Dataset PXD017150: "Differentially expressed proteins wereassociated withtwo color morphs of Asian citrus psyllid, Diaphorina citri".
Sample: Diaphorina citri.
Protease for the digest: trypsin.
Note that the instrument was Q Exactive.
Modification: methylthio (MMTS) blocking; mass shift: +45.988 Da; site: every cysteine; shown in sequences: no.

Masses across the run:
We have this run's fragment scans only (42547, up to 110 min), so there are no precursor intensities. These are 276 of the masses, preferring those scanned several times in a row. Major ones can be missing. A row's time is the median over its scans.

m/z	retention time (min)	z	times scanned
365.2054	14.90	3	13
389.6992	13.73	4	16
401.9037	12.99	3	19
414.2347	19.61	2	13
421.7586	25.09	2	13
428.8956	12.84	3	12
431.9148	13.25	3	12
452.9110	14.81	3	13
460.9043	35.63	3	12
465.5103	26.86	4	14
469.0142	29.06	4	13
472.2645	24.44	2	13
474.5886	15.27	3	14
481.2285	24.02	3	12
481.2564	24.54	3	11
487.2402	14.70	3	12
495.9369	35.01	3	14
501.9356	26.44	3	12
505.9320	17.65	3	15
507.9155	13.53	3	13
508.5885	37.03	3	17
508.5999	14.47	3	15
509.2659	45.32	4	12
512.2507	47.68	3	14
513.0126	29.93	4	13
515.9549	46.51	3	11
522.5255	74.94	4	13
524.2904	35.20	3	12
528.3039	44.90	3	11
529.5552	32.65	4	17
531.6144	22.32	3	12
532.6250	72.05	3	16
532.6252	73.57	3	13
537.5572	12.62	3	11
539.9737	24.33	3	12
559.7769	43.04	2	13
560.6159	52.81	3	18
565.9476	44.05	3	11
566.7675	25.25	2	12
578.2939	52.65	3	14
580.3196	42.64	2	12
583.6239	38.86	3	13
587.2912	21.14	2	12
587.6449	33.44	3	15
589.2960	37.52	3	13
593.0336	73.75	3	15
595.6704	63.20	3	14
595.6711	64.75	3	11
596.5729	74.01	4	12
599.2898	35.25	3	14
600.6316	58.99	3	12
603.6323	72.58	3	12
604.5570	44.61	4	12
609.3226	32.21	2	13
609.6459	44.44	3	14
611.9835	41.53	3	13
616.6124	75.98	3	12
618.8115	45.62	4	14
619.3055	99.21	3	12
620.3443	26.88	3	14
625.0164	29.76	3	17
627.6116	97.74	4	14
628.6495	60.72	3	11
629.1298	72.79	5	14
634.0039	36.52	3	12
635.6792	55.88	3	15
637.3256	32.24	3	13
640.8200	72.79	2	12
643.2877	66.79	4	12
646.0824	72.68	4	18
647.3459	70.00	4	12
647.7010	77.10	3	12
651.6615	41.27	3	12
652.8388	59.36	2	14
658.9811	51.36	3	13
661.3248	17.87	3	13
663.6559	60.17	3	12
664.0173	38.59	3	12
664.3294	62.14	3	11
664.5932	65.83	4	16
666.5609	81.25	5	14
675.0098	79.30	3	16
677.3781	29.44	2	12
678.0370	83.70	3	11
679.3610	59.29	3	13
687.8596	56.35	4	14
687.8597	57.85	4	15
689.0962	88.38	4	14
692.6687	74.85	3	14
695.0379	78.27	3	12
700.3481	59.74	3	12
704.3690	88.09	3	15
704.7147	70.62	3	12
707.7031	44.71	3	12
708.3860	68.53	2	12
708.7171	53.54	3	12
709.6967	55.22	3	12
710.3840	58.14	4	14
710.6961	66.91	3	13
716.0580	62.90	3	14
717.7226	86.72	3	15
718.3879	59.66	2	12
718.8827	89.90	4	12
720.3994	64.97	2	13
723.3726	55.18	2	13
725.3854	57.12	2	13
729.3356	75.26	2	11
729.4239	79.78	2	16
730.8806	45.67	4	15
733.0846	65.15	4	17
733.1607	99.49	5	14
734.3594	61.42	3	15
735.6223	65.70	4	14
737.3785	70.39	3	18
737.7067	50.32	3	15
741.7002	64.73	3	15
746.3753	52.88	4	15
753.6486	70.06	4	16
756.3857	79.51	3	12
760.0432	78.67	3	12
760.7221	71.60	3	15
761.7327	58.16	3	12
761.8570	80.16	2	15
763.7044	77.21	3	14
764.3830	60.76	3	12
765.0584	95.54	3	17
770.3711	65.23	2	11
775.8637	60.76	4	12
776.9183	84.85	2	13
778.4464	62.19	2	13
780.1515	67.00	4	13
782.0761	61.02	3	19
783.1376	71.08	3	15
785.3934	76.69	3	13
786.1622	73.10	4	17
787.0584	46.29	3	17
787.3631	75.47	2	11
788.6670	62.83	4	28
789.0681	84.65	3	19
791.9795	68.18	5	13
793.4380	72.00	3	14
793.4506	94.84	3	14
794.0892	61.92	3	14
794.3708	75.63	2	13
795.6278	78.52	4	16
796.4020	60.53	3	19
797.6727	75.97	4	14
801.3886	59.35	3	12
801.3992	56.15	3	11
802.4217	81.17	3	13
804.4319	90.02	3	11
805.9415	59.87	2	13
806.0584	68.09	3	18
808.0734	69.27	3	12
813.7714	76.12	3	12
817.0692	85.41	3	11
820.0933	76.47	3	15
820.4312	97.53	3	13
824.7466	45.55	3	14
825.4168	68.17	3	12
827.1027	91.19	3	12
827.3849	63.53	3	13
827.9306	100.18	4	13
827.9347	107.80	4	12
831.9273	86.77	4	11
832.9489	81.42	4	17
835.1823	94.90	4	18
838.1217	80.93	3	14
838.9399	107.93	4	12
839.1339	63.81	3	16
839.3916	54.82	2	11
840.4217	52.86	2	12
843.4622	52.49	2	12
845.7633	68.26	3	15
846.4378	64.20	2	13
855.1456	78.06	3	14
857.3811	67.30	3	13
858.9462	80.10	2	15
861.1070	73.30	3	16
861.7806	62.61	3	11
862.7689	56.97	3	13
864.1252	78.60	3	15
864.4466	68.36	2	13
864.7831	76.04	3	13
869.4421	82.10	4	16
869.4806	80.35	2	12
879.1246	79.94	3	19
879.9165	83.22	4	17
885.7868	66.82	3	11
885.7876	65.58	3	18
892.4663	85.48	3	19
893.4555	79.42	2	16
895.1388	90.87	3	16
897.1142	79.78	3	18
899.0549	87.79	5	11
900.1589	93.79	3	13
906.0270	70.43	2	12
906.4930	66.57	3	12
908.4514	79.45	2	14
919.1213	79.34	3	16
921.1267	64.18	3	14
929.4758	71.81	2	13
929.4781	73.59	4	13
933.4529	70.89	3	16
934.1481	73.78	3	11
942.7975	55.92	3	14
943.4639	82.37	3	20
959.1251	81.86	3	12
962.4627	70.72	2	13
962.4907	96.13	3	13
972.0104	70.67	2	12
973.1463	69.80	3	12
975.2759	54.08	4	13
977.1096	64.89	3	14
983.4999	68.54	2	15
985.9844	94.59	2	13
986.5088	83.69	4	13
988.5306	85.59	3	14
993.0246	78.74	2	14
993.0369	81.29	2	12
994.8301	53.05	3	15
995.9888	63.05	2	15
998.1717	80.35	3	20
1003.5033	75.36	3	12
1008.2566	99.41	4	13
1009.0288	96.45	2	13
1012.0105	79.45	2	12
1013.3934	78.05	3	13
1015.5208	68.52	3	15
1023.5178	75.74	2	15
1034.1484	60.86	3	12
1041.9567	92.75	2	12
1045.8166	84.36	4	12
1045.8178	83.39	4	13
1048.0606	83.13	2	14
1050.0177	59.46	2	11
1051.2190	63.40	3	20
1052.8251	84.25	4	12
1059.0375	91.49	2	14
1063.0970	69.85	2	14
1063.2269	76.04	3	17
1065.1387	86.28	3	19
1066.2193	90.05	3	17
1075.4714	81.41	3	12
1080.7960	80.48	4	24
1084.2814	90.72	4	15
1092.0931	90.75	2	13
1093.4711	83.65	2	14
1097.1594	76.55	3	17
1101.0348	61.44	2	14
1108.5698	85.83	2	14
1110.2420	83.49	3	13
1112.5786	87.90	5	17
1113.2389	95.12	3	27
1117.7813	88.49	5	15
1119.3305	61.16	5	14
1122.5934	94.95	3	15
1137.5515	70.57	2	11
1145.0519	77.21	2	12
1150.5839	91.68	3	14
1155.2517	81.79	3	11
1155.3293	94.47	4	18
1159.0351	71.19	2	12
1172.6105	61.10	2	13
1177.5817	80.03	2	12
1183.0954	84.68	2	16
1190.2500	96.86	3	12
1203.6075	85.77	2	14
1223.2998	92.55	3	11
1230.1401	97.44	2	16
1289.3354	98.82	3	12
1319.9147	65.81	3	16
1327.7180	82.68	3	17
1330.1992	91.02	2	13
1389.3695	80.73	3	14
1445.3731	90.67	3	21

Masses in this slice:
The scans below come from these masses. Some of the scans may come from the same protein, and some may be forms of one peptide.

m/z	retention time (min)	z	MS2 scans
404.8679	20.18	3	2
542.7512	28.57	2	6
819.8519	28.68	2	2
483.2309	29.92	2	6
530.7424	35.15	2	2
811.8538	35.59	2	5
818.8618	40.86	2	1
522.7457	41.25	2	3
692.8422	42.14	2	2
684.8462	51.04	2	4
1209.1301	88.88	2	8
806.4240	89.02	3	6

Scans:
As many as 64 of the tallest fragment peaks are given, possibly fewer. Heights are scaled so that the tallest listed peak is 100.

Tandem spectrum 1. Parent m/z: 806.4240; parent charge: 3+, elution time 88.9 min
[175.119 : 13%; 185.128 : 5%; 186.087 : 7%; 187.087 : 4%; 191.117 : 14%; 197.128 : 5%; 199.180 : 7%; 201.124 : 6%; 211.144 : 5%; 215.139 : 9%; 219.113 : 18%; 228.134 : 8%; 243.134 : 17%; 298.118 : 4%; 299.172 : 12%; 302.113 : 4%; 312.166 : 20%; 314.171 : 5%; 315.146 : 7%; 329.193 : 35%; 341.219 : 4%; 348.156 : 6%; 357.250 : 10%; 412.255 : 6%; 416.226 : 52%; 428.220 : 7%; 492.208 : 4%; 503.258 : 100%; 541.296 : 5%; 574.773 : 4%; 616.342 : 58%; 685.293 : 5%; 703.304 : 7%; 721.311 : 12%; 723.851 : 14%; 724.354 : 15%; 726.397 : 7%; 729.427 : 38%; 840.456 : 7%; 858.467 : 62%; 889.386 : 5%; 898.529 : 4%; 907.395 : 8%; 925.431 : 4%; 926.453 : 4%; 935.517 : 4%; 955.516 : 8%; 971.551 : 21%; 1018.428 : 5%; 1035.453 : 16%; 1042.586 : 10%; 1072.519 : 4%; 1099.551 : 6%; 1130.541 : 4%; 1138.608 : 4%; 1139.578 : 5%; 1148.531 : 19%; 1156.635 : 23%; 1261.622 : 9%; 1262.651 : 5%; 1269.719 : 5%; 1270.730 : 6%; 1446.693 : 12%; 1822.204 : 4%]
Peptide call: FAEGSTQWQLLNAIELLSSPGR
Assignment confidence: 0.99
Peak annotations: 175.119 is y1 | 185.128 is int(AI) | 186.087 is int(NA) | 191.117 is a2 | 201.124 is int(LS) | 215.139 is int(IE-CO) | 219.113 is b2 | 228.134 is int(LN) | 243.134 is int(IE) | 299.172 is int(LNA) | 312.166 is y3-NH3 | 314.171 is int(AIE) | 315.146 is int(QW) | 329.193 is y3 | 341.219 is int(LLN) | 348.156 is b3 | 412.255 is int(LLNA) | 416.226 is y4 | 492.208 is b5 | 503.258 is y5 | 616.342 is y6 | 703.304 is b7-H2O | 721.311 is b7 | 729.427 is y7 | 840.456 is y8-H2O | 858.467 is y8 | 889.386 is b8-H2O | 907.395 is b8 | 971.551 is y9 | 1018.428 is b9-NH3 | 1035.453 is b9 | 1042.586 is y10 | 1148.531 is b10 | 1156.635 is y11 | 1261.622 is b11 | 1269.719 is y12 | 1270.730 is y12 M+1 | 1446.693 is b13

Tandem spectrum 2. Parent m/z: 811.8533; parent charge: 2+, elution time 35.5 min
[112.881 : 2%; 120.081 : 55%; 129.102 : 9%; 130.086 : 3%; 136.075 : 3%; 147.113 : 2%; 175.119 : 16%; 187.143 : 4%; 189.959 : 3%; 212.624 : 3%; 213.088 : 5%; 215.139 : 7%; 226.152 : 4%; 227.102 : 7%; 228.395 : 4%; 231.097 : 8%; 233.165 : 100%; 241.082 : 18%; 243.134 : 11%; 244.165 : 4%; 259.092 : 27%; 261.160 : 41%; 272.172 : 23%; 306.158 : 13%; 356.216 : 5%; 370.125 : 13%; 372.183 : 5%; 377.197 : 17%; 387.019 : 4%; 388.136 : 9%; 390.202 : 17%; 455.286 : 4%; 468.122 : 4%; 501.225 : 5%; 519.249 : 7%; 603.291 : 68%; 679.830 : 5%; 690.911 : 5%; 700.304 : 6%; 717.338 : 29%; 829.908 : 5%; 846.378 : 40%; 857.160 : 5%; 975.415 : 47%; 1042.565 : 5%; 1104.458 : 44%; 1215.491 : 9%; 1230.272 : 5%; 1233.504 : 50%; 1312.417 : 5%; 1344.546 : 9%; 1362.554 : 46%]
Peptide call: FLEEEEENPEAMR
Assignment confidence: 0.99
Peak annotations: 120.081 is imm F | 175.119 is y1 | 215.139 is int(LE-CO) | 227.102 is int(PE) | 231.097 is int(EE-CO) | 233.165 is a2 | 241.082 is int(EE-H2O) | 243.134 is int(LE) | 259.092 is int(EE) | 261.160 is b2 | 306.158 is y2 | 370.125 is int(EEE-H2O) | 377.197 is y3 | 388.136 is int(EEE) | 390.202 is b3 | 501.225 is b4-H2O | 519.249 is b4 | 603.291 is y5 | 700.304 is y6-NH3 | 717.338 is y6 | 846.378 is y7 | 975.415 is y8 | 1104.458 is y9 | 1215.491 is y10-H2O | 1233.504 is y10 | 1344.546 is y11-H2O | 1362.554 is y11

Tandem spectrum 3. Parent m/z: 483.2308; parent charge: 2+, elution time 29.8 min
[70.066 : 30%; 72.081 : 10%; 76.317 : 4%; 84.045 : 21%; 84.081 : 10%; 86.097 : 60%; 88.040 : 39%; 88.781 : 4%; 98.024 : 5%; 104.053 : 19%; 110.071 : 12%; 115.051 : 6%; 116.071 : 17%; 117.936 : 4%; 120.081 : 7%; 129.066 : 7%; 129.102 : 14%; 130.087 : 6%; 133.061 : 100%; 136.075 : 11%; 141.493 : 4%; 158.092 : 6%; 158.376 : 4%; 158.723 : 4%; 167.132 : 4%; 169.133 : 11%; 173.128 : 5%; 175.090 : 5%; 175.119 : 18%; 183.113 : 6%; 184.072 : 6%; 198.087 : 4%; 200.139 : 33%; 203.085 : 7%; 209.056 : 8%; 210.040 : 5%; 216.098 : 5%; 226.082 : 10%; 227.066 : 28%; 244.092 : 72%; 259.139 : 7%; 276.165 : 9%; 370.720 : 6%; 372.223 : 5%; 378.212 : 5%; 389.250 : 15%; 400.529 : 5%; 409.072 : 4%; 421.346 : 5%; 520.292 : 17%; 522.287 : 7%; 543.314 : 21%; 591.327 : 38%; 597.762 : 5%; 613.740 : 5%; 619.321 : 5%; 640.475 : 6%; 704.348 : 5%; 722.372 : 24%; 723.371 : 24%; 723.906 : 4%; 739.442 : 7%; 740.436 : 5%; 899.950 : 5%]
Peptide call: DQMAMLTR
Assignment confidence: 0.99
Peak annotations: 84.045 is imm Q-NH3 | 86.097 is imm L/I | 88.040 is a1 | 104.053 is imm M | 158.092 is y1-NH3 | 175.090 is int(MA-CO) | 175.119 is y1 | 203.085 is int(MA) | 216.098 is a2 | 226.082 is b2-H2O | 227.066 is b2-NH3 | 244.092 is b2 | 259.139 is y2-NH3 | 276.165 is y2 | 372.223 is y3-NH3 | 389.250 is y3 | 520.292 is y4 | 591.327 is y5 | 722.372 is y6

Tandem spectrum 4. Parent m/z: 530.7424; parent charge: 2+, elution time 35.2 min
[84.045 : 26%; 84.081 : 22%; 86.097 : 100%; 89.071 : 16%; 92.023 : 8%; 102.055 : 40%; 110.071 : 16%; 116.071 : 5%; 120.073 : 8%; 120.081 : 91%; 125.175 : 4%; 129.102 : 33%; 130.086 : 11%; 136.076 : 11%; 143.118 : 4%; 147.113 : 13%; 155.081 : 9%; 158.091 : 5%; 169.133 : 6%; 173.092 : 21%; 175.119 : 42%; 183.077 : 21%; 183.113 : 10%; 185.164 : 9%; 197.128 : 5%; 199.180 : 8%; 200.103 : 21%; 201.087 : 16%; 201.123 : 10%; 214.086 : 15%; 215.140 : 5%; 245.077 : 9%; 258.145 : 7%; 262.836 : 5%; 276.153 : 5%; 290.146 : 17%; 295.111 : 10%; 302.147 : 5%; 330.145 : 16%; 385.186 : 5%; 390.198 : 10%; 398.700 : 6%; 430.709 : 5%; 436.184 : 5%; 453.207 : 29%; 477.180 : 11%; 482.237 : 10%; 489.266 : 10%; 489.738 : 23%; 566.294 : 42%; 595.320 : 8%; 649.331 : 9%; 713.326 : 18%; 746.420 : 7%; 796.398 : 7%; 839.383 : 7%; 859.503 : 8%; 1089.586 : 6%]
Peptide call: EAFM(ox)LYDR
Assignment confidence: 0.99
Peak annotations: 84.045 is imm E-H2O | 86.097 is imm L/I | 102.055 is a1 | 120.081 is imm F | 136.076 is imm Y | 158.091 is y1-NH3 | 173.092 is a2 | 175.119 is y1 | 183.077 is b2-H2O | 201.087 is b2 | 290.146 is y2 | 295.111 is int(FM(ox)) | 330.145 is b3-H2O | 398.700 is y6-CH4SO 2+ | 430.709 is y6 2+ | 436.184 is y3-NH3 | 453.207 is y3 | 477.180 is b4-H2O | 566.294 is y4 | 649.331 is y5-CH4SO | 713.326 is y5 | 796.398 is y6-CH4SO

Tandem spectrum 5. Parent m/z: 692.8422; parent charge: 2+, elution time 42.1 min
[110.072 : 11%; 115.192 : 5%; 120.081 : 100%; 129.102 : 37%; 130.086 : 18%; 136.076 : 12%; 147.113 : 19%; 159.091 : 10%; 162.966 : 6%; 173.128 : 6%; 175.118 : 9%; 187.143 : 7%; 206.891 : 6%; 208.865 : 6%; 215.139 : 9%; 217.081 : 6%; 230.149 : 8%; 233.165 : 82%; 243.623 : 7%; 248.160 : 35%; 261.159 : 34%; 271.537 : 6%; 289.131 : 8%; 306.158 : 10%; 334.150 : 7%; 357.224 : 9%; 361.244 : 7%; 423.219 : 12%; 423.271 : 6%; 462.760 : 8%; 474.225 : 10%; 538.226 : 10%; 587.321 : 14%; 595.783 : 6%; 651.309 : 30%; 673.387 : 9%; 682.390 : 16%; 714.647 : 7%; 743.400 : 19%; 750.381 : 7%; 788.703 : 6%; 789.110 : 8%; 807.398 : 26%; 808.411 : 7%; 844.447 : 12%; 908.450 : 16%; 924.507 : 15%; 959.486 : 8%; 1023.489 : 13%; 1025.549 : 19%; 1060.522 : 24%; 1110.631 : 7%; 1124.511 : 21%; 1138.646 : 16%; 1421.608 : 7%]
Peptide call: FLTDTGVLEM(ox)SR
Assignment confidence: 0.99
Peak annotations: 120.081 is imm F | 175.118 is y1 | 187.143 is int(LT-CO) | 215.139 is int(LT) | 217.081 is int(TD) | 233.165 is a2 | 261.159 is b2 | 474.225 is y4-CH4SO | 538.226 is y4 | 651.309 is y5 | 743.400 is y7-CH4SO | 750.381 is y6 | 807.398 is y7 | 844.447 is y8-CH4SO | 908.450 is y8 | 1060.522 is y10-CH4SO | 1124.511 is y10
Probably mixed in: SLRPLDIETITK [z=2] - 147.113 is y1 | 248.160 is y2 | 357.224 is b3 | 361.244 is y3 | 924.507 is b8 | 1138.646 is b10

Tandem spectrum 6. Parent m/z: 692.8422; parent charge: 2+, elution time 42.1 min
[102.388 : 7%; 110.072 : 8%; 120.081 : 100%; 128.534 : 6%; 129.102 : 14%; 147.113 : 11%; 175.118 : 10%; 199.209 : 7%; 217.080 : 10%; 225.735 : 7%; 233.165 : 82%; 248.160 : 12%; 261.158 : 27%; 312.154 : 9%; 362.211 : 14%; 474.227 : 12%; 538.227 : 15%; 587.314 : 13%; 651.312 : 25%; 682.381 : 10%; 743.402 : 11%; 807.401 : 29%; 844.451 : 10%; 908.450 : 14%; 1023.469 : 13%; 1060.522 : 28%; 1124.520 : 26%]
The same precursor as scan 5 and at about the same time. The peaks in common include scan 5's b2, y1, y4, y5, y7, y8 and y10.
Peptide call: FLTDTGVLEM(ox)SR
Assignment confidence: 0.99
Peak annotations: 120.081 is imm F | 175.118 is y1 | 217.080 is int(TD) | 233.165 is a2 | 261.158 is b2 | 362.211 is b3 | 474.227 is y4-CH4SO | 538.227 is y4 | 587.314 is y5-CH4SO | 651.312 is y5 | 743.402 is y7-CH4SO | 807.401 is y7 | 844.451 is y8-CH4SO | 908.450 is y8 | 1023.469 is y9 | 1060.522 is y10-CH4SO | 1124.520 is y10

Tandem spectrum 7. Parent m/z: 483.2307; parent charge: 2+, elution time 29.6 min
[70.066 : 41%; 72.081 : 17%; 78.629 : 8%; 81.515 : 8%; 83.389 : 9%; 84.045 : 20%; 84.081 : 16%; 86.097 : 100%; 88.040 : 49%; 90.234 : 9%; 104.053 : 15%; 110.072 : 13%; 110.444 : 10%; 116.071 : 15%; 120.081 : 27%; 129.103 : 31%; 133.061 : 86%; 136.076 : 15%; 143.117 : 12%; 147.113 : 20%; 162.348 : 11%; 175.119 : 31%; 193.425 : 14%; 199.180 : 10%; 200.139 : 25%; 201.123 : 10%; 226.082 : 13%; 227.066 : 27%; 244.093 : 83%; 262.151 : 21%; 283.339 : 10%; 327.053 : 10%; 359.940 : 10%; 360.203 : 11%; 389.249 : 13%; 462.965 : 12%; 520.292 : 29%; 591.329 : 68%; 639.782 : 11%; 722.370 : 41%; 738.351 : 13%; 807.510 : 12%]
Same precursor as scan 3 and at about the same time. Recurring here: scan 3's b2, y1, y3, y4, y5 and y6.
Peptide call: DQMAMLTR
Assignment confidence: 0.99
Peak annotations: 84.045 is imm Q-NH3 | 86.097 is imm L/I | 88.040 is a1 | 104.053 is imm M | 175.119 is y1 | 226.082 is b2-H2O | 227.066 is b2-NH3 | 244.093 is b2 | 389.249 is y3 | 520.292 is y4 | 591.329 is y5 | 722.370 is y6

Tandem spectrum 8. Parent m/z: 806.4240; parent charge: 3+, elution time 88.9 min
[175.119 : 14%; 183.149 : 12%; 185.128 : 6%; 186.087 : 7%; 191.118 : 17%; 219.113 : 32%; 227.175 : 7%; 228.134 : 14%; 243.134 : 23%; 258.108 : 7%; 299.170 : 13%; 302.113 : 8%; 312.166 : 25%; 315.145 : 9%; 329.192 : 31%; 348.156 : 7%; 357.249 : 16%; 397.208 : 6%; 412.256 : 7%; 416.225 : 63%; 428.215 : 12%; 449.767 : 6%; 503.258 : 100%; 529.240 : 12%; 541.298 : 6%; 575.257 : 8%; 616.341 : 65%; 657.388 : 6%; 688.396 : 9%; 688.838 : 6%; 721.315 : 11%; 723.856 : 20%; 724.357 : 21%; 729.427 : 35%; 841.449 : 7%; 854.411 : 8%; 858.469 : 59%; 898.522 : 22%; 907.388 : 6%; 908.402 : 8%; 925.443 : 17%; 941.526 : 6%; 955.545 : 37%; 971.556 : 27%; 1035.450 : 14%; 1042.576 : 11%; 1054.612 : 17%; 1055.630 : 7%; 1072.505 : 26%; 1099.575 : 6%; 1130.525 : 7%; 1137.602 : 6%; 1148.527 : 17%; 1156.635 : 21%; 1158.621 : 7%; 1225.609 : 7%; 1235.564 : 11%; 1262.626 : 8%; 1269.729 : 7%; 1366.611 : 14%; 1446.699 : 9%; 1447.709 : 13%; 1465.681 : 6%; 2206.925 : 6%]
Same precursor as scan 1 and at about the same time. The peaks in common include scan 1's y5, y6, y7, y8, y9, y10, y11 and y12.
Peptide call: FAEGSTQWQLLNAIELLSSPGR
Assignment confidence: 0.99
Peak annotations: 175.119 is y1 | 185.128 is int(AI) | 186.087 is int(NA) | 191.118 is a2 | 219.113 is b2 | 227.175 is int(LL) | 228.134 is int(LN) | 243.134 is int(IE) | 258.108 is int(AEG) | 299.170 is int(LNA) | 312.166 is y3-NH3 | 315.145 is int(QW) | 329.192 is y3 | 348.156 is b3 | 412.256 is int(LLNA) | 416.225 is y4 | 428.215 is int(NAIE) | 503.258 is y5 | 616.341 is y6 | 721.315 is b7 | 729.427 is y7 | 841.449 is y8-NH3 | 858.469 is y8 | 907.388 is b8 | 971.556 is y9 | 1035.450 is b9 | 1042.576 is y10 | 1130.525 is b10-H2O | 1148.527 is b10 | 1156.635 is y11 | 1269.729 is y12 | 1446.699 is b13 | 1447.709 is b13 M+1

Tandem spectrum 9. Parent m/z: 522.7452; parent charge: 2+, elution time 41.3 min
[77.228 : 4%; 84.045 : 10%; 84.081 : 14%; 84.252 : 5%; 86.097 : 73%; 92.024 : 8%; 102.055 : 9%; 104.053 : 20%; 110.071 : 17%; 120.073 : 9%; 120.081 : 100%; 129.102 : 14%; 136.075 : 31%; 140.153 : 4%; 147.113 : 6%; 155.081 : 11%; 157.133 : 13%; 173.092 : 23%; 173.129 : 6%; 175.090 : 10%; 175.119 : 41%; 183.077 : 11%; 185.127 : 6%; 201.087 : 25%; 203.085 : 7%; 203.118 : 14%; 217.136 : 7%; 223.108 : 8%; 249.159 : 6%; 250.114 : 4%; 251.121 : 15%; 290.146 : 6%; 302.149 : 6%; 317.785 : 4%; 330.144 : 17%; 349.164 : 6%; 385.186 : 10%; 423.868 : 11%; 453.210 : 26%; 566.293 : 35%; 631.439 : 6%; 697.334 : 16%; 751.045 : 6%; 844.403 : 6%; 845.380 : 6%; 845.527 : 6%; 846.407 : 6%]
Relative to scan 4, this peptide measures about 15.99 Da lighter. Shared peaks include scan 4's b2, y1, y2, y3 and y4. Moved by the same mass: scan 4's y5 to 697.334.
Peptide call: EAFMLYDR
Assignment confidence: 0.99
Peak annotations: 84.045 is imm E-H2O | 86.097 is imm L/I | 102.055 is a1 | 104.053 is imm M | 120.081 is imm F | 136.075 is imm Y | 173.092 is a2 | 175.119 is y1 | 183.077 is b2-H2O | 201.087 is b2 | 290.146 is y2 | 330.144 is b3-H2O | 453.210 is y3 | 566.293 is y4 | 697.334 is y5 | 844.403 is y6

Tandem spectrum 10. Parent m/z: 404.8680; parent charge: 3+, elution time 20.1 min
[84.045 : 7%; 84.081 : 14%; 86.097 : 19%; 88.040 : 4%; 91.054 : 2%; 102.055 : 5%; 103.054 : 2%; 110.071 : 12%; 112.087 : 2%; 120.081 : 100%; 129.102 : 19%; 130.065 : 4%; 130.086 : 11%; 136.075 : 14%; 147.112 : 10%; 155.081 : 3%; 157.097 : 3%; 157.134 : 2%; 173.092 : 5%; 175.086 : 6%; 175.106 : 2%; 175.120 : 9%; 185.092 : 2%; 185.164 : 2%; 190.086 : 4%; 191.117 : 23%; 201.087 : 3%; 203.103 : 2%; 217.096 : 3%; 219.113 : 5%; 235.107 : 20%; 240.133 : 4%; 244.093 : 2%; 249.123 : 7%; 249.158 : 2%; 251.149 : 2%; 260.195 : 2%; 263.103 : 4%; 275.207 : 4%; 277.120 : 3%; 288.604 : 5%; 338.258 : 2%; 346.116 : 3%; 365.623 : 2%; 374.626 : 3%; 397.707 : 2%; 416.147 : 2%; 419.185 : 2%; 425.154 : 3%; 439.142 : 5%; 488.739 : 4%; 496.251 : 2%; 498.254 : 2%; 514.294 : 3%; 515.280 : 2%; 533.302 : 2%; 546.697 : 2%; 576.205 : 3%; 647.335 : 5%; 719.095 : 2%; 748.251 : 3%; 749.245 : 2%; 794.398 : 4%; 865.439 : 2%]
Peptide call: AFEAFDQEKK
Assignment confidence: 0.99
Peak annotations: 84.045 is imm E-H2O | 84.081 is imm K-NH3 | 88.040 is imm D | 102.055 is imm E | 120.081 is imm F | 129.102 is y1-H2O | 130.086 is y1-NH3 | 147.112 is y1 | 173.092 is int(EA-CO) | 191.117 is a2 | 201.087 is int(EA) | 219.113 is b2 | 235.107 is int(FD-CO) | 244.093 is int(DQ) | 249.123 is int(FE-CO) | 263.103 is int(FD) | 275.207 is y2 | 277.120 is int(FE) | 397.707 is y6 2+ | 419.185 is b4 | 488.739 is y8-H2O 2+ | 514.294 is y4-H2O | 515.280 is y4-NH3 | 647.335 is y5 | 794.398 is y6 | 865.439 is y7

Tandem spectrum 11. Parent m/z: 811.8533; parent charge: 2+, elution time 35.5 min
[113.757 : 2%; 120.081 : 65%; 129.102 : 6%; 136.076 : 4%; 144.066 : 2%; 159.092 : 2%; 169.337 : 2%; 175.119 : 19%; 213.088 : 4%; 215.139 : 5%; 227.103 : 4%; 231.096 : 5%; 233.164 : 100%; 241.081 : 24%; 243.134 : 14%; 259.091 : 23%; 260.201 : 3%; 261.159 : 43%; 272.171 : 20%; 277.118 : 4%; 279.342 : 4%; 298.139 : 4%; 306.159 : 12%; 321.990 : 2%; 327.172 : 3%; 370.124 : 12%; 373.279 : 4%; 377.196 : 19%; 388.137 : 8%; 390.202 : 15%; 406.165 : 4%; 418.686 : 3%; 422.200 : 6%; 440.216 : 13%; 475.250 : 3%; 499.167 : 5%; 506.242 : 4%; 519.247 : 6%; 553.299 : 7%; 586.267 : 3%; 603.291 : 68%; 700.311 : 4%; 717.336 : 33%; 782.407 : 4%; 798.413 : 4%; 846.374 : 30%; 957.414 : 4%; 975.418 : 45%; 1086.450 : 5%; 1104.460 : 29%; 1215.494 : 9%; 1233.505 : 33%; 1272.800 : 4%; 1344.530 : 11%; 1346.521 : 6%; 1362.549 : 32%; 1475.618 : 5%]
The same precursor as scan 2 and at about the same time. Recurring here: scan 2's y3, y5, y6, y7, y8, y9, y10 and y11.
Peptide call: FLEEEEENPEAMR
Assignment confidence: 0.99
Peak annotations: 120.081 is imm F | 175.119 is y1 | 215.139 is int(LE-CO) | 227.103 is int(PE) | 231.096 is int(EE-CO) | 233.164 is a2 | 241.081 is int(EE-H2O) | 243.134 is int(LE) | 259.091 is int(EE) | 261.159 is b2 | 298.139 is int(PEA) | 306.159 is y2 | 370.124 is int(EEE-H2O) | 377.196 is y3 | 388.137 is int(EEE) | 390.202 is b3 | 506.242 is y4 | 519.247 is b4 | 586.267 is y5-NH3 | 603.291 is y5 | 700.311 is y6-NH3 | 717.336 is y6 | 846.374 is y7 | 957.414 is y8-H2O | 975.418 is y8 | 1086.450 is y9-H2O | 1104.460 is y9 | 1215.494 is y10-H2O | 1233.505 is y10 | 1344.530 is y11-H2O | 1362.549 is y11 | 1475.618 is y12

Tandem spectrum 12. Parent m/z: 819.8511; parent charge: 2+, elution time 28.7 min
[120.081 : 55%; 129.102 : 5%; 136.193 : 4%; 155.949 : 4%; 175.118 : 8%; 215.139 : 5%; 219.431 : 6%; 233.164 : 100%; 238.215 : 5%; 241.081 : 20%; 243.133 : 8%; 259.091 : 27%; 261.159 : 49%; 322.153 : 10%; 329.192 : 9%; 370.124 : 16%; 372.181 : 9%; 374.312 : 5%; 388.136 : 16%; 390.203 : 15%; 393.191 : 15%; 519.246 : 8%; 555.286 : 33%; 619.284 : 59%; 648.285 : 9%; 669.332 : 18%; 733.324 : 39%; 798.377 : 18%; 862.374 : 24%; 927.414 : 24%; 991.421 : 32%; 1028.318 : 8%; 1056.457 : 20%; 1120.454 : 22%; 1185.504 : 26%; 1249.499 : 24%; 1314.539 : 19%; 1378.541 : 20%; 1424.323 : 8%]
Against scan 2, the neutral mass is about 16.00 Da heavier. Recurring here: scan 2's b2, b3, b4 and y1. Shifted by that mass: that scan's y2 to 322.153, y3 to 393.191, y5 to 619.284, y6 to 733.324, y7 to 862.374.
Peptide call: FLEEEEENPEAM(ox)R
Assignment confidence: 0.99
Peak annotations: 120.081 is imm F | 175.118 is y1 | 215.139 is int(LE-CO) | 233.164 is a2 | 241.081 is int(EE-H2O) | 243.133 is int(LE) | 259.091 is int(EE) | 261.159 is b2 | 322.153 is y2 | 329.192 is y3-CH4SO | 370.124 is int(EEE-H2O) | 388.136 is int(EEE) | 390.203 is b3 | 393.191 is y3 | 519.246 is b4 | 555.286 is y5-CH4SO | 619.284 is y5 | 648.285 is b5 | 669.332 is y6-CH4SO | 733.324 is y6 | 798.377 is y7-CH4SO | 862.374 is y7 | 927.414 is y8-CH4SO | 991.421 is y8 | 1056.457 is y9-CH4SO | 1120.454 is y9 | 1185.504 is y10-CH4SO | 1249.499 is y10 | 1314.539 is y11-CH4SO | 1378.541 is y11

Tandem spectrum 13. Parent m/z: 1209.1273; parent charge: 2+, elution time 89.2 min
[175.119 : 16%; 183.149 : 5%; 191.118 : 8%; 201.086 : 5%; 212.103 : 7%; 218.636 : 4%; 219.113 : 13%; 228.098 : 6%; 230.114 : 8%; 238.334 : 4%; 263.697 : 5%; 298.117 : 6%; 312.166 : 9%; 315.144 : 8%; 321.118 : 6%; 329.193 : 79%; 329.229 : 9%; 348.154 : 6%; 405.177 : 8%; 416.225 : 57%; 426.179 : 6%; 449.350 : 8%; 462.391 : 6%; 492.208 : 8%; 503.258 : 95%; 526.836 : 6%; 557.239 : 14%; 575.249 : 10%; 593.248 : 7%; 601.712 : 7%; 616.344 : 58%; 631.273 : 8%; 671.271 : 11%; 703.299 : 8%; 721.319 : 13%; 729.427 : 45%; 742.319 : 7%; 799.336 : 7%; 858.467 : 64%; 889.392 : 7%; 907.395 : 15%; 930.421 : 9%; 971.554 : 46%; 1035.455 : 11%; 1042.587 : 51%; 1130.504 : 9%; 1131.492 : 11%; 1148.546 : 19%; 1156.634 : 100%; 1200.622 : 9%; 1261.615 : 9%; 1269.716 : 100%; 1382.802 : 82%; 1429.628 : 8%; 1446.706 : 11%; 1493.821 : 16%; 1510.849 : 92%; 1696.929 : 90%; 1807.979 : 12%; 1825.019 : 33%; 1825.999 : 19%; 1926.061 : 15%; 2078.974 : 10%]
Same neutral mass as scan 1, at another charge and at about the same time. Shared peaks include that scan's y5, y6, y7, y8, y9, y10, y11 and y12.
Peptide call: FAEGSTQWQLLNAIELLSSPGR
Assignment confidence: 0.99
Peak annotations: 175.119 is y1 | 191.118 is a2 | 201.086 is int(AE) | 212.103 is int(TQ-H2O) | 219.113 is b2 | 230.114 is int(TQ) | 312.166 is y3-NH3 | 315.144 is int(QW) | 329.193 is y3 | 348.154 is b3 | 405.177 is b4 | 416.225 is y4 | 492.208 is b5 | 503.258 is y5 | 575.249 is b6-H2O | 616.344 is y6 | 703.299 is b7-H2O | 721.319 is b7 | 729.427 is y7 | 858.467 is y8 | 889.392 is b8-H2O | 907.395 is b8 | 971.554 is y9 | 1035.455 is b9 | 1042.587 is y10 | 1148.546 is b10 | 1156.634 is y11 | 1200.622 is p-NH3 2+ | 1261.615 is b11 | 1269.716 is y12 | 1382.802 is y13 | 1446.706 is b13 | 1493.821 is y14-NH3 | 1510.849 is y14 | 1696.929 is y15 | 1807.979 is y16-NH3 | 1825.019 is y16 | 1926.061 is y17

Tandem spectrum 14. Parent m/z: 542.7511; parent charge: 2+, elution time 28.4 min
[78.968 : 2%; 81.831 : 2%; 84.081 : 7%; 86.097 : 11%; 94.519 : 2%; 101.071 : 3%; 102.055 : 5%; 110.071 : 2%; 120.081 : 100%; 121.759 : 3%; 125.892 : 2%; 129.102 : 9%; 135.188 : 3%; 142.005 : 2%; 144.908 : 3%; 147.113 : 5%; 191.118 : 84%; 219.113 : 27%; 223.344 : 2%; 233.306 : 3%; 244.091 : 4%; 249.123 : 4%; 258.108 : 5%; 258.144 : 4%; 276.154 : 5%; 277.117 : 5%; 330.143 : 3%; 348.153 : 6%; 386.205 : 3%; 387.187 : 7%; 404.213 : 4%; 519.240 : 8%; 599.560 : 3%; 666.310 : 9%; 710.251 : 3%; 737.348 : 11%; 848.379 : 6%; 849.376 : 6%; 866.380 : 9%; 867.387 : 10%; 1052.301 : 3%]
Compared with scan 10, this peptide measures about 128.09 Da lighter. Shared peaks include that scan's b2 and y1. Shifted by that mass: that scan's y5 to 519.240 (y4 here), y6 to 666.310 (y5 here), y7 to 737.348 (y6 here).
Peptide call: AFEAFDQEK
Assignment confidence: 0.99
Peak annotations: 84.081 is imm K-NH3 | 101.071 is imm Q | 102.055 is imm E | 120.081 is imm F | 129.102 is y1-H2O | 147.113 is y1 | 191.118 is a2 | 219.113 is b2 | 244.091 is int(DQ) | 249.123 is int(FE-CO) | 258.108 is int(QE) | 258.144 is y2-H2O | 276.154 is y2 | 277.117 is int(FE) | 330.143 is b3-H2O | 348.153 is b3 | 386.205 is y3-H2O | 387.187 is y3-NH3 | 404.213 is y3 | 519.240 is y4 | 666.310 is y5 | 737.348 is y6 | 848.379 is y7-H2O | 849.376 is y7-NH3 | 866.380 is y7

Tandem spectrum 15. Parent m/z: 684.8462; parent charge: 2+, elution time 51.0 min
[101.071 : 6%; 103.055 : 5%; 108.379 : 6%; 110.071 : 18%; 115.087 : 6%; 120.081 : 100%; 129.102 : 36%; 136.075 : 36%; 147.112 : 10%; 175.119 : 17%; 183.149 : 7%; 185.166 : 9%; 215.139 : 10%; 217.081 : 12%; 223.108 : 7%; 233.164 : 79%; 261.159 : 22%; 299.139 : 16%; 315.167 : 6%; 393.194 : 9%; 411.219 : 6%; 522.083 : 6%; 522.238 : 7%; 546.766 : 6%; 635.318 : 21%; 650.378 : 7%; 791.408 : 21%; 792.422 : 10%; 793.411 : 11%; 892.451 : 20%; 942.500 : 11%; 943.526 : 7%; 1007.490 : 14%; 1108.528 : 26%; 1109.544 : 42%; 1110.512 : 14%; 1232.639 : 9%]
Relative to scan 5, the neutral mass is about 15.99 Da lighter. Shared peaks include scan 5's b2 and y1. Shifted by that mass: that scan's y4 to 522.238, y5 to 635.318, y7 to 791.408, y8 to 892.451, y10 to 1108.528.
Peptide call: FLTDTGVLEMSR
Assignment confidence: 0.99
Peak annotations: 120.081 is imm F | 175.119 is y1 | 215.139 is int(LT) | 217.081 is int(TD) | 233.164 is a2 | 261.159 is b2 | 393.194 is y3 | 522.238 is y4 | 635.318 is y5 | 791.408 is y7 | 892.451 is y8 | 1007.490 is y9 | 1108.528 is y10

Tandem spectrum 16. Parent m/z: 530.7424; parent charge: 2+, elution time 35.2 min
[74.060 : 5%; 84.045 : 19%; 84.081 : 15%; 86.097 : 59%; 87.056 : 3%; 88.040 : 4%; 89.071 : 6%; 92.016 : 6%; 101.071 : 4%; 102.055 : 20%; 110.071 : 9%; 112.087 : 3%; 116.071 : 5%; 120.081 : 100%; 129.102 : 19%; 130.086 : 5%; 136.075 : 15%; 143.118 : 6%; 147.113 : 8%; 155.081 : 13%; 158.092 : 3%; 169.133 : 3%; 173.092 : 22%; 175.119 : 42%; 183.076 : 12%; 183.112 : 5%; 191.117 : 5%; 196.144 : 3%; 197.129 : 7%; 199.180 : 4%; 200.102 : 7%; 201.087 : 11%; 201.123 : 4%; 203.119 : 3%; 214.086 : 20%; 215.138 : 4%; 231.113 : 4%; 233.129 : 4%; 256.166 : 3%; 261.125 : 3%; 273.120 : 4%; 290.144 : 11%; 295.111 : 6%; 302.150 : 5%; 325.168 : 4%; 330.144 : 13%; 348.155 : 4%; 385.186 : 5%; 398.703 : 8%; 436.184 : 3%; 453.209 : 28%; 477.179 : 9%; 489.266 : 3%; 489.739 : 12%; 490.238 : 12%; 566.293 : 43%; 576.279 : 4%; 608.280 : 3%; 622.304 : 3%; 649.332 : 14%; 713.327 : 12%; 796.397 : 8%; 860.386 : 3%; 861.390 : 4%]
Same precursor as scan 4 and at about the same time. Recurring here: that scan's b2, y1, y2, y3, y4 and y5.
Peptide call: EAFM(ox)LYDR
Assignment confidence: 0.99
Peak annotations: 84.045 is imm E-H2O | 86.097 is imm L/I | 88.040 is imm D | 102.055 is a1 | 112.087 is imm R-NH3 | 120.081 is imm F | 136.075 is imm Y | 158.092 is y1-NH3 | 173.092 is a2 | 175.119 is y1 | 183.076 is b2-H2O | 201.087 is b2 | 233.129 is int(M(ox)L-CO) | 261.125 is int(M(ox)L) | 273.120 is y2-NH3 | 290.144 is y2 | 295.111 is int(FM(ox)) | 330.144 is b3-H2O | 348.155 is b3 | 436.184 is y3-NH3 | 453.209 is y3 | 477.179 is b4-H2O | 566.293 is y4 | 608.280 is b5 | 649.332 is y5-CH4SO | 713.327 is y5 | 796.397 is y6-CH4SO

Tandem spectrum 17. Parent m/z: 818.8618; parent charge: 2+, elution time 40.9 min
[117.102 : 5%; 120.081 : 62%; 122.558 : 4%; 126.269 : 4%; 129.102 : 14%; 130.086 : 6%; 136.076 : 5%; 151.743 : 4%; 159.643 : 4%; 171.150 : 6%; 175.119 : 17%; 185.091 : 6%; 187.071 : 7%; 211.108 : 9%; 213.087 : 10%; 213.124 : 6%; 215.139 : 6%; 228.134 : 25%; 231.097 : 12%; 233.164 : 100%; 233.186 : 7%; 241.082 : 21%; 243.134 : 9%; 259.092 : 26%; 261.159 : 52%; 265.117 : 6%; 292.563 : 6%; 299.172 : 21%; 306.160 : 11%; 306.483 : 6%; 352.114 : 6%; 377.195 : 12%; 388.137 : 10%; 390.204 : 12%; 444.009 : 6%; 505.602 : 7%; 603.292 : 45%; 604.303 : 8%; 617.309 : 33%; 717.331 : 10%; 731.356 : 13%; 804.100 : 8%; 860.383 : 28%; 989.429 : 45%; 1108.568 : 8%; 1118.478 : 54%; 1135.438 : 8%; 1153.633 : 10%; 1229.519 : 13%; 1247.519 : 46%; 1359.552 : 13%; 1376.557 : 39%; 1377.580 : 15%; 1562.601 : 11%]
Compared with scan 2, this peptide measures about 14.02 Da heavier. Shared peaks include scan 2's b2, b3, y1, y2, y3, y5 and y6. Moved by the same mass: scan 2's y7 to 860.383, y8 to 989.429, y9 to 1118.478, y10 to 1247.519, y11 to 1376.557.
Peptide call: FLEEEEE(me)NPEAMR
Assignment confidence: 0.55
Other contenders: FLEEEEENPE(me)AMR, probability 0.30
Peak annotations, taking the likeliest candidate: 120.081 is imm F | 175.119 is y1 | 215.139 is int(LE-CO) | 231.097 is int(EE-CO) | 233.164 is a2 | 241.082 is int(EE-H2O) | 243.134 is int(LE) | 259.092 is int(EE) | 261.159 is b2 | 306.160 is y2 | 377.195 is y3 | 388.137 is int(EEE) | 390.204 is b3 | 603.292 is y5 | 717.331 is y6 | 860.383 is y7 | 989.429 is y8 | 1118.478 is y9 | 1229.519 is y10-H2O | 1247.519 is y10 | 1359.552 is y11-NH3 | 1376.557 is y11

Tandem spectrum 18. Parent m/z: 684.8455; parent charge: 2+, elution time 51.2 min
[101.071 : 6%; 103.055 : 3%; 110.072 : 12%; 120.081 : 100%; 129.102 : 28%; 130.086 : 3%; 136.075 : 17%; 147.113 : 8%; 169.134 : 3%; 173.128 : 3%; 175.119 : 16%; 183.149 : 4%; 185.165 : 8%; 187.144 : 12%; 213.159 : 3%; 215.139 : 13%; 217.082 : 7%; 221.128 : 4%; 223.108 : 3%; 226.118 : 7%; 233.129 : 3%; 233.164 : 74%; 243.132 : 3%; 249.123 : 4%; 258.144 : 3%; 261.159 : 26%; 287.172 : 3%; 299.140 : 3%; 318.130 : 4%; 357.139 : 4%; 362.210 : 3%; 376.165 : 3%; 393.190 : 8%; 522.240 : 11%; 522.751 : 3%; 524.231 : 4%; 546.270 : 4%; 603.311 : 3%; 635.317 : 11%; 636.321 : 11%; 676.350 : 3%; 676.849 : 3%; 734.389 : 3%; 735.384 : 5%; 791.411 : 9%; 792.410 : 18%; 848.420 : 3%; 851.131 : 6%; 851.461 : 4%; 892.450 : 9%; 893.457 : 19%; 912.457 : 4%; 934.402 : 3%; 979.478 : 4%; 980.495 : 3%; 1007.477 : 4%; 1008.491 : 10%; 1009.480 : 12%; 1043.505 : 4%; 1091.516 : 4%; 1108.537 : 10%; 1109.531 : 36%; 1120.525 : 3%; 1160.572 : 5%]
The same precursor as scan 15 and at about the same time. Shared peaks include scan 15's y1, y3, y4, y5, y7, y8, y9 and y10.
Peptide call: FLTDTGVLEMSR
Assignment confidence: 0.99
Peak annotations: 120.081 is imm F | 175.119 is y1 | 185.165 is int(VL-CO) | 187.144 is int(LT-CO) | 213.159 is int(VL) | 215.139 is int(LT) | 217.082 is int(TD) | 233.164 is a2 | 243.132 is int(LE) | 258.144 is int(TGV) | 261.159 is b2 | 318.130 is int(TDT) | 362.210 is b3 | 376.165 is y3-NH3 | 393.190 is y3 | 522.240 is y4 | 635.317 is y5 | 734.389 is y6 | 791.411 is y7 | 892.450 is y8 | 1007.477 is y9 | 1091.516 is y10-NH3 | 1108.537 is y10

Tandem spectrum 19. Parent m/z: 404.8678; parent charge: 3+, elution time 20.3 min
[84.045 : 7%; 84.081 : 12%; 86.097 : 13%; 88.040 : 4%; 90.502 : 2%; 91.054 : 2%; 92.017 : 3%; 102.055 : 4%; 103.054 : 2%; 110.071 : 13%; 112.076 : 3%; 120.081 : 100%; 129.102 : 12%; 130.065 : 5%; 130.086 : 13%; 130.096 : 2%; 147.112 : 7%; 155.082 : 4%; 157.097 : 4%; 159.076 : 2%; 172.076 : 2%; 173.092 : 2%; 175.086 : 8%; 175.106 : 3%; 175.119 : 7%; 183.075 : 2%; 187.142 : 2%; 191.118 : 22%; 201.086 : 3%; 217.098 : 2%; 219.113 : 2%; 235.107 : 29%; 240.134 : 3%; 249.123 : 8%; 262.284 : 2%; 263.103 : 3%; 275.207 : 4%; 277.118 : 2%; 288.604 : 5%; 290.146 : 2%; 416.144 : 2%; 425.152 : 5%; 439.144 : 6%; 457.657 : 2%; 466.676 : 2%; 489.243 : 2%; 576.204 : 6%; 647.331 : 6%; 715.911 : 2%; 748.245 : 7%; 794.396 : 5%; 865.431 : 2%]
The same precursor as scan 10 and at about the same time. The peaks in common include that scan's b2, y1, y2, y5, y6 and y7.
Peptide call: AFEAFDQEKK
Assignment confidence: 0.99
Peak annotations: 84.045 is imm E-H2O | 84.081 is imm K-NH3 | 88.040 is imm D | 102.055 is imm E | 120.081 is imm F | 129.102 is y1-H2O | 130.086 is y1-NH3 | 147.112 is y1 | 173.092 is int(EA-CO) | 183.075 is int(EA-H2O) | 191.118 is a2 | 201.086 is int(EA) | 219.113 is b2 | 235.107 is int(FD-CO) | 249.123 is int(FE-CO) | 263.103 is int(FD) | 275.207 is y2 | 277.118 is int(FE) | 647.331 is y5 | 794.396 is y6 | 865.431 is y7

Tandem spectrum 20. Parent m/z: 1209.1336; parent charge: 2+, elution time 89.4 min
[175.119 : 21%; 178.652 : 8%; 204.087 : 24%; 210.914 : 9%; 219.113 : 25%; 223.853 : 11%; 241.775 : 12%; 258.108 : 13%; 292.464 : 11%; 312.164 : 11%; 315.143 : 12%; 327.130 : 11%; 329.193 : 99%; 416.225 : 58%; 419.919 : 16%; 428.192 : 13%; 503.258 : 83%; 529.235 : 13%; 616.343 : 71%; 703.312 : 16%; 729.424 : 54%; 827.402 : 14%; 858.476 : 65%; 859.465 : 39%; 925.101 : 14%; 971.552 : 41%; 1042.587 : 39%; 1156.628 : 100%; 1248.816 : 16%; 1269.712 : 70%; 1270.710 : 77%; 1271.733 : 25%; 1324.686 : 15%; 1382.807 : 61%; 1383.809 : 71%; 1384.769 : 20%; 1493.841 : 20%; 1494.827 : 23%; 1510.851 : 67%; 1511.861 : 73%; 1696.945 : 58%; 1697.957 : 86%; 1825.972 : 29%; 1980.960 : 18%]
The same neutral mass as scan 1, at another charge and at about the same time. The peaks in common include that scan's y5, y6, y7, y8, y9, y10, y11 and y12.
Peptide call: FAEGSTQWQLLNAIELLSSPGR
Assignment confidence: 0.99
Peak annotations: 175.119 is y1 | 219.113 is b2 | 258.108 is int(AEG) | 312.164 is y3-NH3 | 315.143 is int(QW) | 329.193 is y3 | 416.225 is y4 | 503.258 is y5 | 616.343 is y6 | 703.312 is b7-H2O | 729.424 is y7 | 858.476 is y8 | 971.552 is y9 | 1042.587 is y10 | 1156.628 is y11 | 1269.712 is y12 | 1270.710 is y12 M+1 | 1382.807 is y13 | 1383.809 is y13 M+1 | 1493.841 is y14-NH3 | 1510.851 is y14 | 1511.861 is y14 M+1 | 1696.945 is y15 | 1697.957 is y15 M+1

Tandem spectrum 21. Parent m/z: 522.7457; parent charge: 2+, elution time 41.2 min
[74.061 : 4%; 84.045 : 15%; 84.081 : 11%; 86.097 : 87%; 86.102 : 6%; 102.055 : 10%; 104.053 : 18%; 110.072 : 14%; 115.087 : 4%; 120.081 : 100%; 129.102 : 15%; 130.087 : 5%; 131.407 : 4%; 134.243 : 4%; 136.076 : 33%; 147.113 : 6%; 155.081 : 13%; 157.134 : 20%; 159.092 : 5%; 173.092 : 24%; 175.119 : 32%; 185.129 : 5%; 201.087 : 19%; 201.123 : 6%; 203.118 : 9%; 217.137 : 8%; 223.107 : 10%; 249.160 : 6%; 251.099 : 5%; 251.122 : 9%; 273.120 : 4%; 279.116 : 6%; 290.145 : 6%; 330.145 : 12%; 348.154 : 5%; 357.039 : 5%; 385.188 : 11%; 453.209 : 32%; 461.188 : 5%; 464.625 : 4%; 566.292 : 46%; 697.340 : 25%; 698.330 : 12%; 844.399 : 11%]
The same precursor as scan 9 and at about the same time. The peaks in common include scan 9's b2, y1, y2, y3, y4, y5 and y6.
Peptide call: EAFMLYDR
Assignment confidence: 0.99
Peak annotations: 84.045 is imm E-H2O | 86.097 is imm L/I | 102.055 is a1 | 104.053 is imm M | 120.081 is imm F | 136.076 is imm Y | 173.092 is a2 | 175.119 is y1 | 201.087 is b2 | 251.122 is int(FM-CO) | 273.120 is y2-NH3 | 279.116 is int(FM) | 290.145 is y2 | 330.145 is b3-H2O | 348.154 is b3 | 453.209 is y3 | 461.188 is b4-H2O | 566.292 is y4 | 697.340 is y5 | 844.399 is y6

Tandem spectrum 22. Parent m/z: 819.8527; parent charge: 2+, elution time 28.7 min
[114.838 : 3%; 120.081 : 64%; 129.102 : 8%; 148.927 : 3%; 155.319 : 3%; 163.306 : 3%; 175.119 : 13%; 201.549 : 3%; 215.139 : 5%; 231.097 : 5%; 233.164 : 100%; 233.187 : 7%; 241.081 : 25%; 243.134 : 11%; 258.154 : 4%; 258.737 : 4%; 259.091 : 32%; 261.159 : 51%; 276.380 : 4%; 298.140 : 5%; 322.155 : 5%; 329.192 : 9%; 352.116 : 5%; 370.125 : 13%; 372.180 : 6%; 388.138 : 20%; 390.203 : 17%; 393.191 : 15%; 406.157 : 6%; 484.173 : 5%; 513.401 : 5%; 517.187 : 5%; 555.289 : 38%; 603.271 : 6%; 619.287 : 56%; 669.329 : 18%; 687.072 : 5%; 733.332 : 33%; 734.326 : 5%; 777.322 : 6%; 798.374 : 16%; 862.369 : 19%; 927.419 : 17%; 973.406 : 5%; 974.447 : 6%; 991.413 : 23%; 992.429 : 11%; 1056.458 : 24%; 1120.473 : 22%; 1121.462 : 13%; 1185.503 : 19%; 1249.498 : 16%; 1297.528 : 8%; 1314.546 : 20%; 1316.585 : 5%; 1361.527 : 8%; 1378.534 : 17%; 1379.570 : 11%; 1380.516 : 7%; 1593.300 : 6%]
The same precursor as scan 12 and at about the same time. The peaks in common include scan 12's y3, y5, y6, y7, y8, y9, y10 and y11.
Peptide call: FLEEEEENPEAM(ox)R
Assignment confidence: 0.99
Peak annotations: 120.081 is imm F | 175.119 is y1 | 215.139 is int(LE-CO) | 231.097 is int(EE-CO) | 233.164 is a2 | 241.081 is int(EE-H2O) | 243.134 is int(LE) | 258.154 is y2-CH4SO | 259.091 is int(EE) | 261.159 is b2 | 298.140 is int(PEA) | 322.155 is y2 | 329.192 is y3-CH4SO | 390.203 is b3 | 393.191 is y3 | 555.289 is y5-CH4SO | 619.287 is y5 | 669.329 is y6-CH4SO | 733.332 is y6 | 777.322 is b6 | 798.374 is y7-CH4SO | 862.369 is y7 | 927.419 is y8-CH4SO | 973.406 is y8-H2O | 991.413 is y8 | 1056.458 is y9-CH4SO | 1120.473 is y9 | 1185.503 is y10-CH4SO | 1249.498 is y10 | 1314.546 is y11-CH4SO | 1361.527 is y11-NH3 | 1378.534 is y11

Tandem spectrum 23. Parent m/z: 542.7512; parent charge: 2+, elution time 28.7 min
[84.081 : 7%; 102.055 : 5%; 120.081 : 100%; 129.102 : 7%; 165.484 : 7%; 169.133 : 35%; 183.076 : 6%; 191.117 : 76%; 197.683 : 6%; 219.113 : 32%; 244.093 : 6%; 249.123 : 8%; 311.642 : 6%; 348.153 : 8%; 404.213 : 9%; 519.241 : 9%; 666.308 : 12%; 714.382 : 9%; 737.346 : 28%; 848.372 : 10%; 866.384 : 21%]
The same precursor as scan 14 and at about the same time. Shared peaks include scan 14's b2, b3, y3, y4, y5, y6 and y7.
Peptide call: AFEAFDQEK
Assignment confidence: 0.99
Peak annotations: 84.081 is imm K-NH3 | 102.055 is imm E | 120.081 is imm F | 129.102 is y1-H2O | 191.117 is a2 | 219.113 is b2 | 244.093 is int(DQ) | 348.153 is b3 | 404.213 is y3 | 519.241 is y4 | 666.308 is y5 | 737.346 is y6 | 848.372 is y7-H2O | 866.384 is y7

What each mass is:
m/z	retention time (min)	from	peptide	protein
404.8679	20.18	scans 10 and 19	AFEAFDQEKK	Troponin C-like (A0A1S3CX92)
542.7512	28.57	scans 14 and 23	AFEAFDQEK	Troponin C-like (A0A1S3CX92)
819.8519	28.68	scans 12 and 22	FLEEEEENPEAM(ox)R	Troponin C-like (A0A1S3CX92)
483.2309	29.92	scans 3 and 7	DQMAMLTR	Troponin C-like (A0A1S3CX92)
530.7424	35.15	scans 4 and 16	EAFM(ox)LYDR	Troponin C-like (A0A1S3CX92)
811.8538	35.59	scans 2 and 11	FLEEEEENPEAMR	Troponin C-like (A0A1S3CX92)
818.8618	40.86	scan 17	FLEEEEE(me)NPEAMR (site uncertain)	Troponin C-like (A0A1S3CX92)
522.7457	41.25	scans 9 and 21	EAFMLYDR	Troponin C-like (A0A1S3CX92)
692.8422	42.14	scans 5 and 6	FLTDTGVLEM(ox)SR	Uncharacterized protein LOC103520002 isoform X1 (A0A1S3DLC2)
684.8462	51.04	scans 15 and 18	FLTDTGVLEMSR	Uncharacterized protein LOC103520002 isoform X1 (A0A1S3DLC2)
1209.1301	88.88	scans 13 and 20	FAEGSTQWQLLNAIELLSSPGR	Uncharacterized protein LOC103520002 isoform X1 (A0A1S3DLC2)
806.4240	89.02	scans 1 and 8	FAEGSTQWQLLNAIELLSSPGR	Uncharacterized protein LOC103520002 isoform X1 (A0A1S3DLC2)

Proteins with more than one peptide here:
- Scans 1, 5, 6, 8, 13, 15, 18 and 20: 2 peptides of Uncharacterized protein LOC103520002 isoform X1 (LOC103520002, A0A1S3DLC2). These scans cover residues 12-33 and 67-78 of its 115 residues.
- Scans 2, 3, 4, 7, 9, 10, 11, 12, 14, 16, 17, 19, 21, 22 and 23: 5 peptides of Troponin C-like (LOC103506300, A0A1S3CX92). These scans cover residues 11-28, 79-91 and 96-103 of its 156 residues.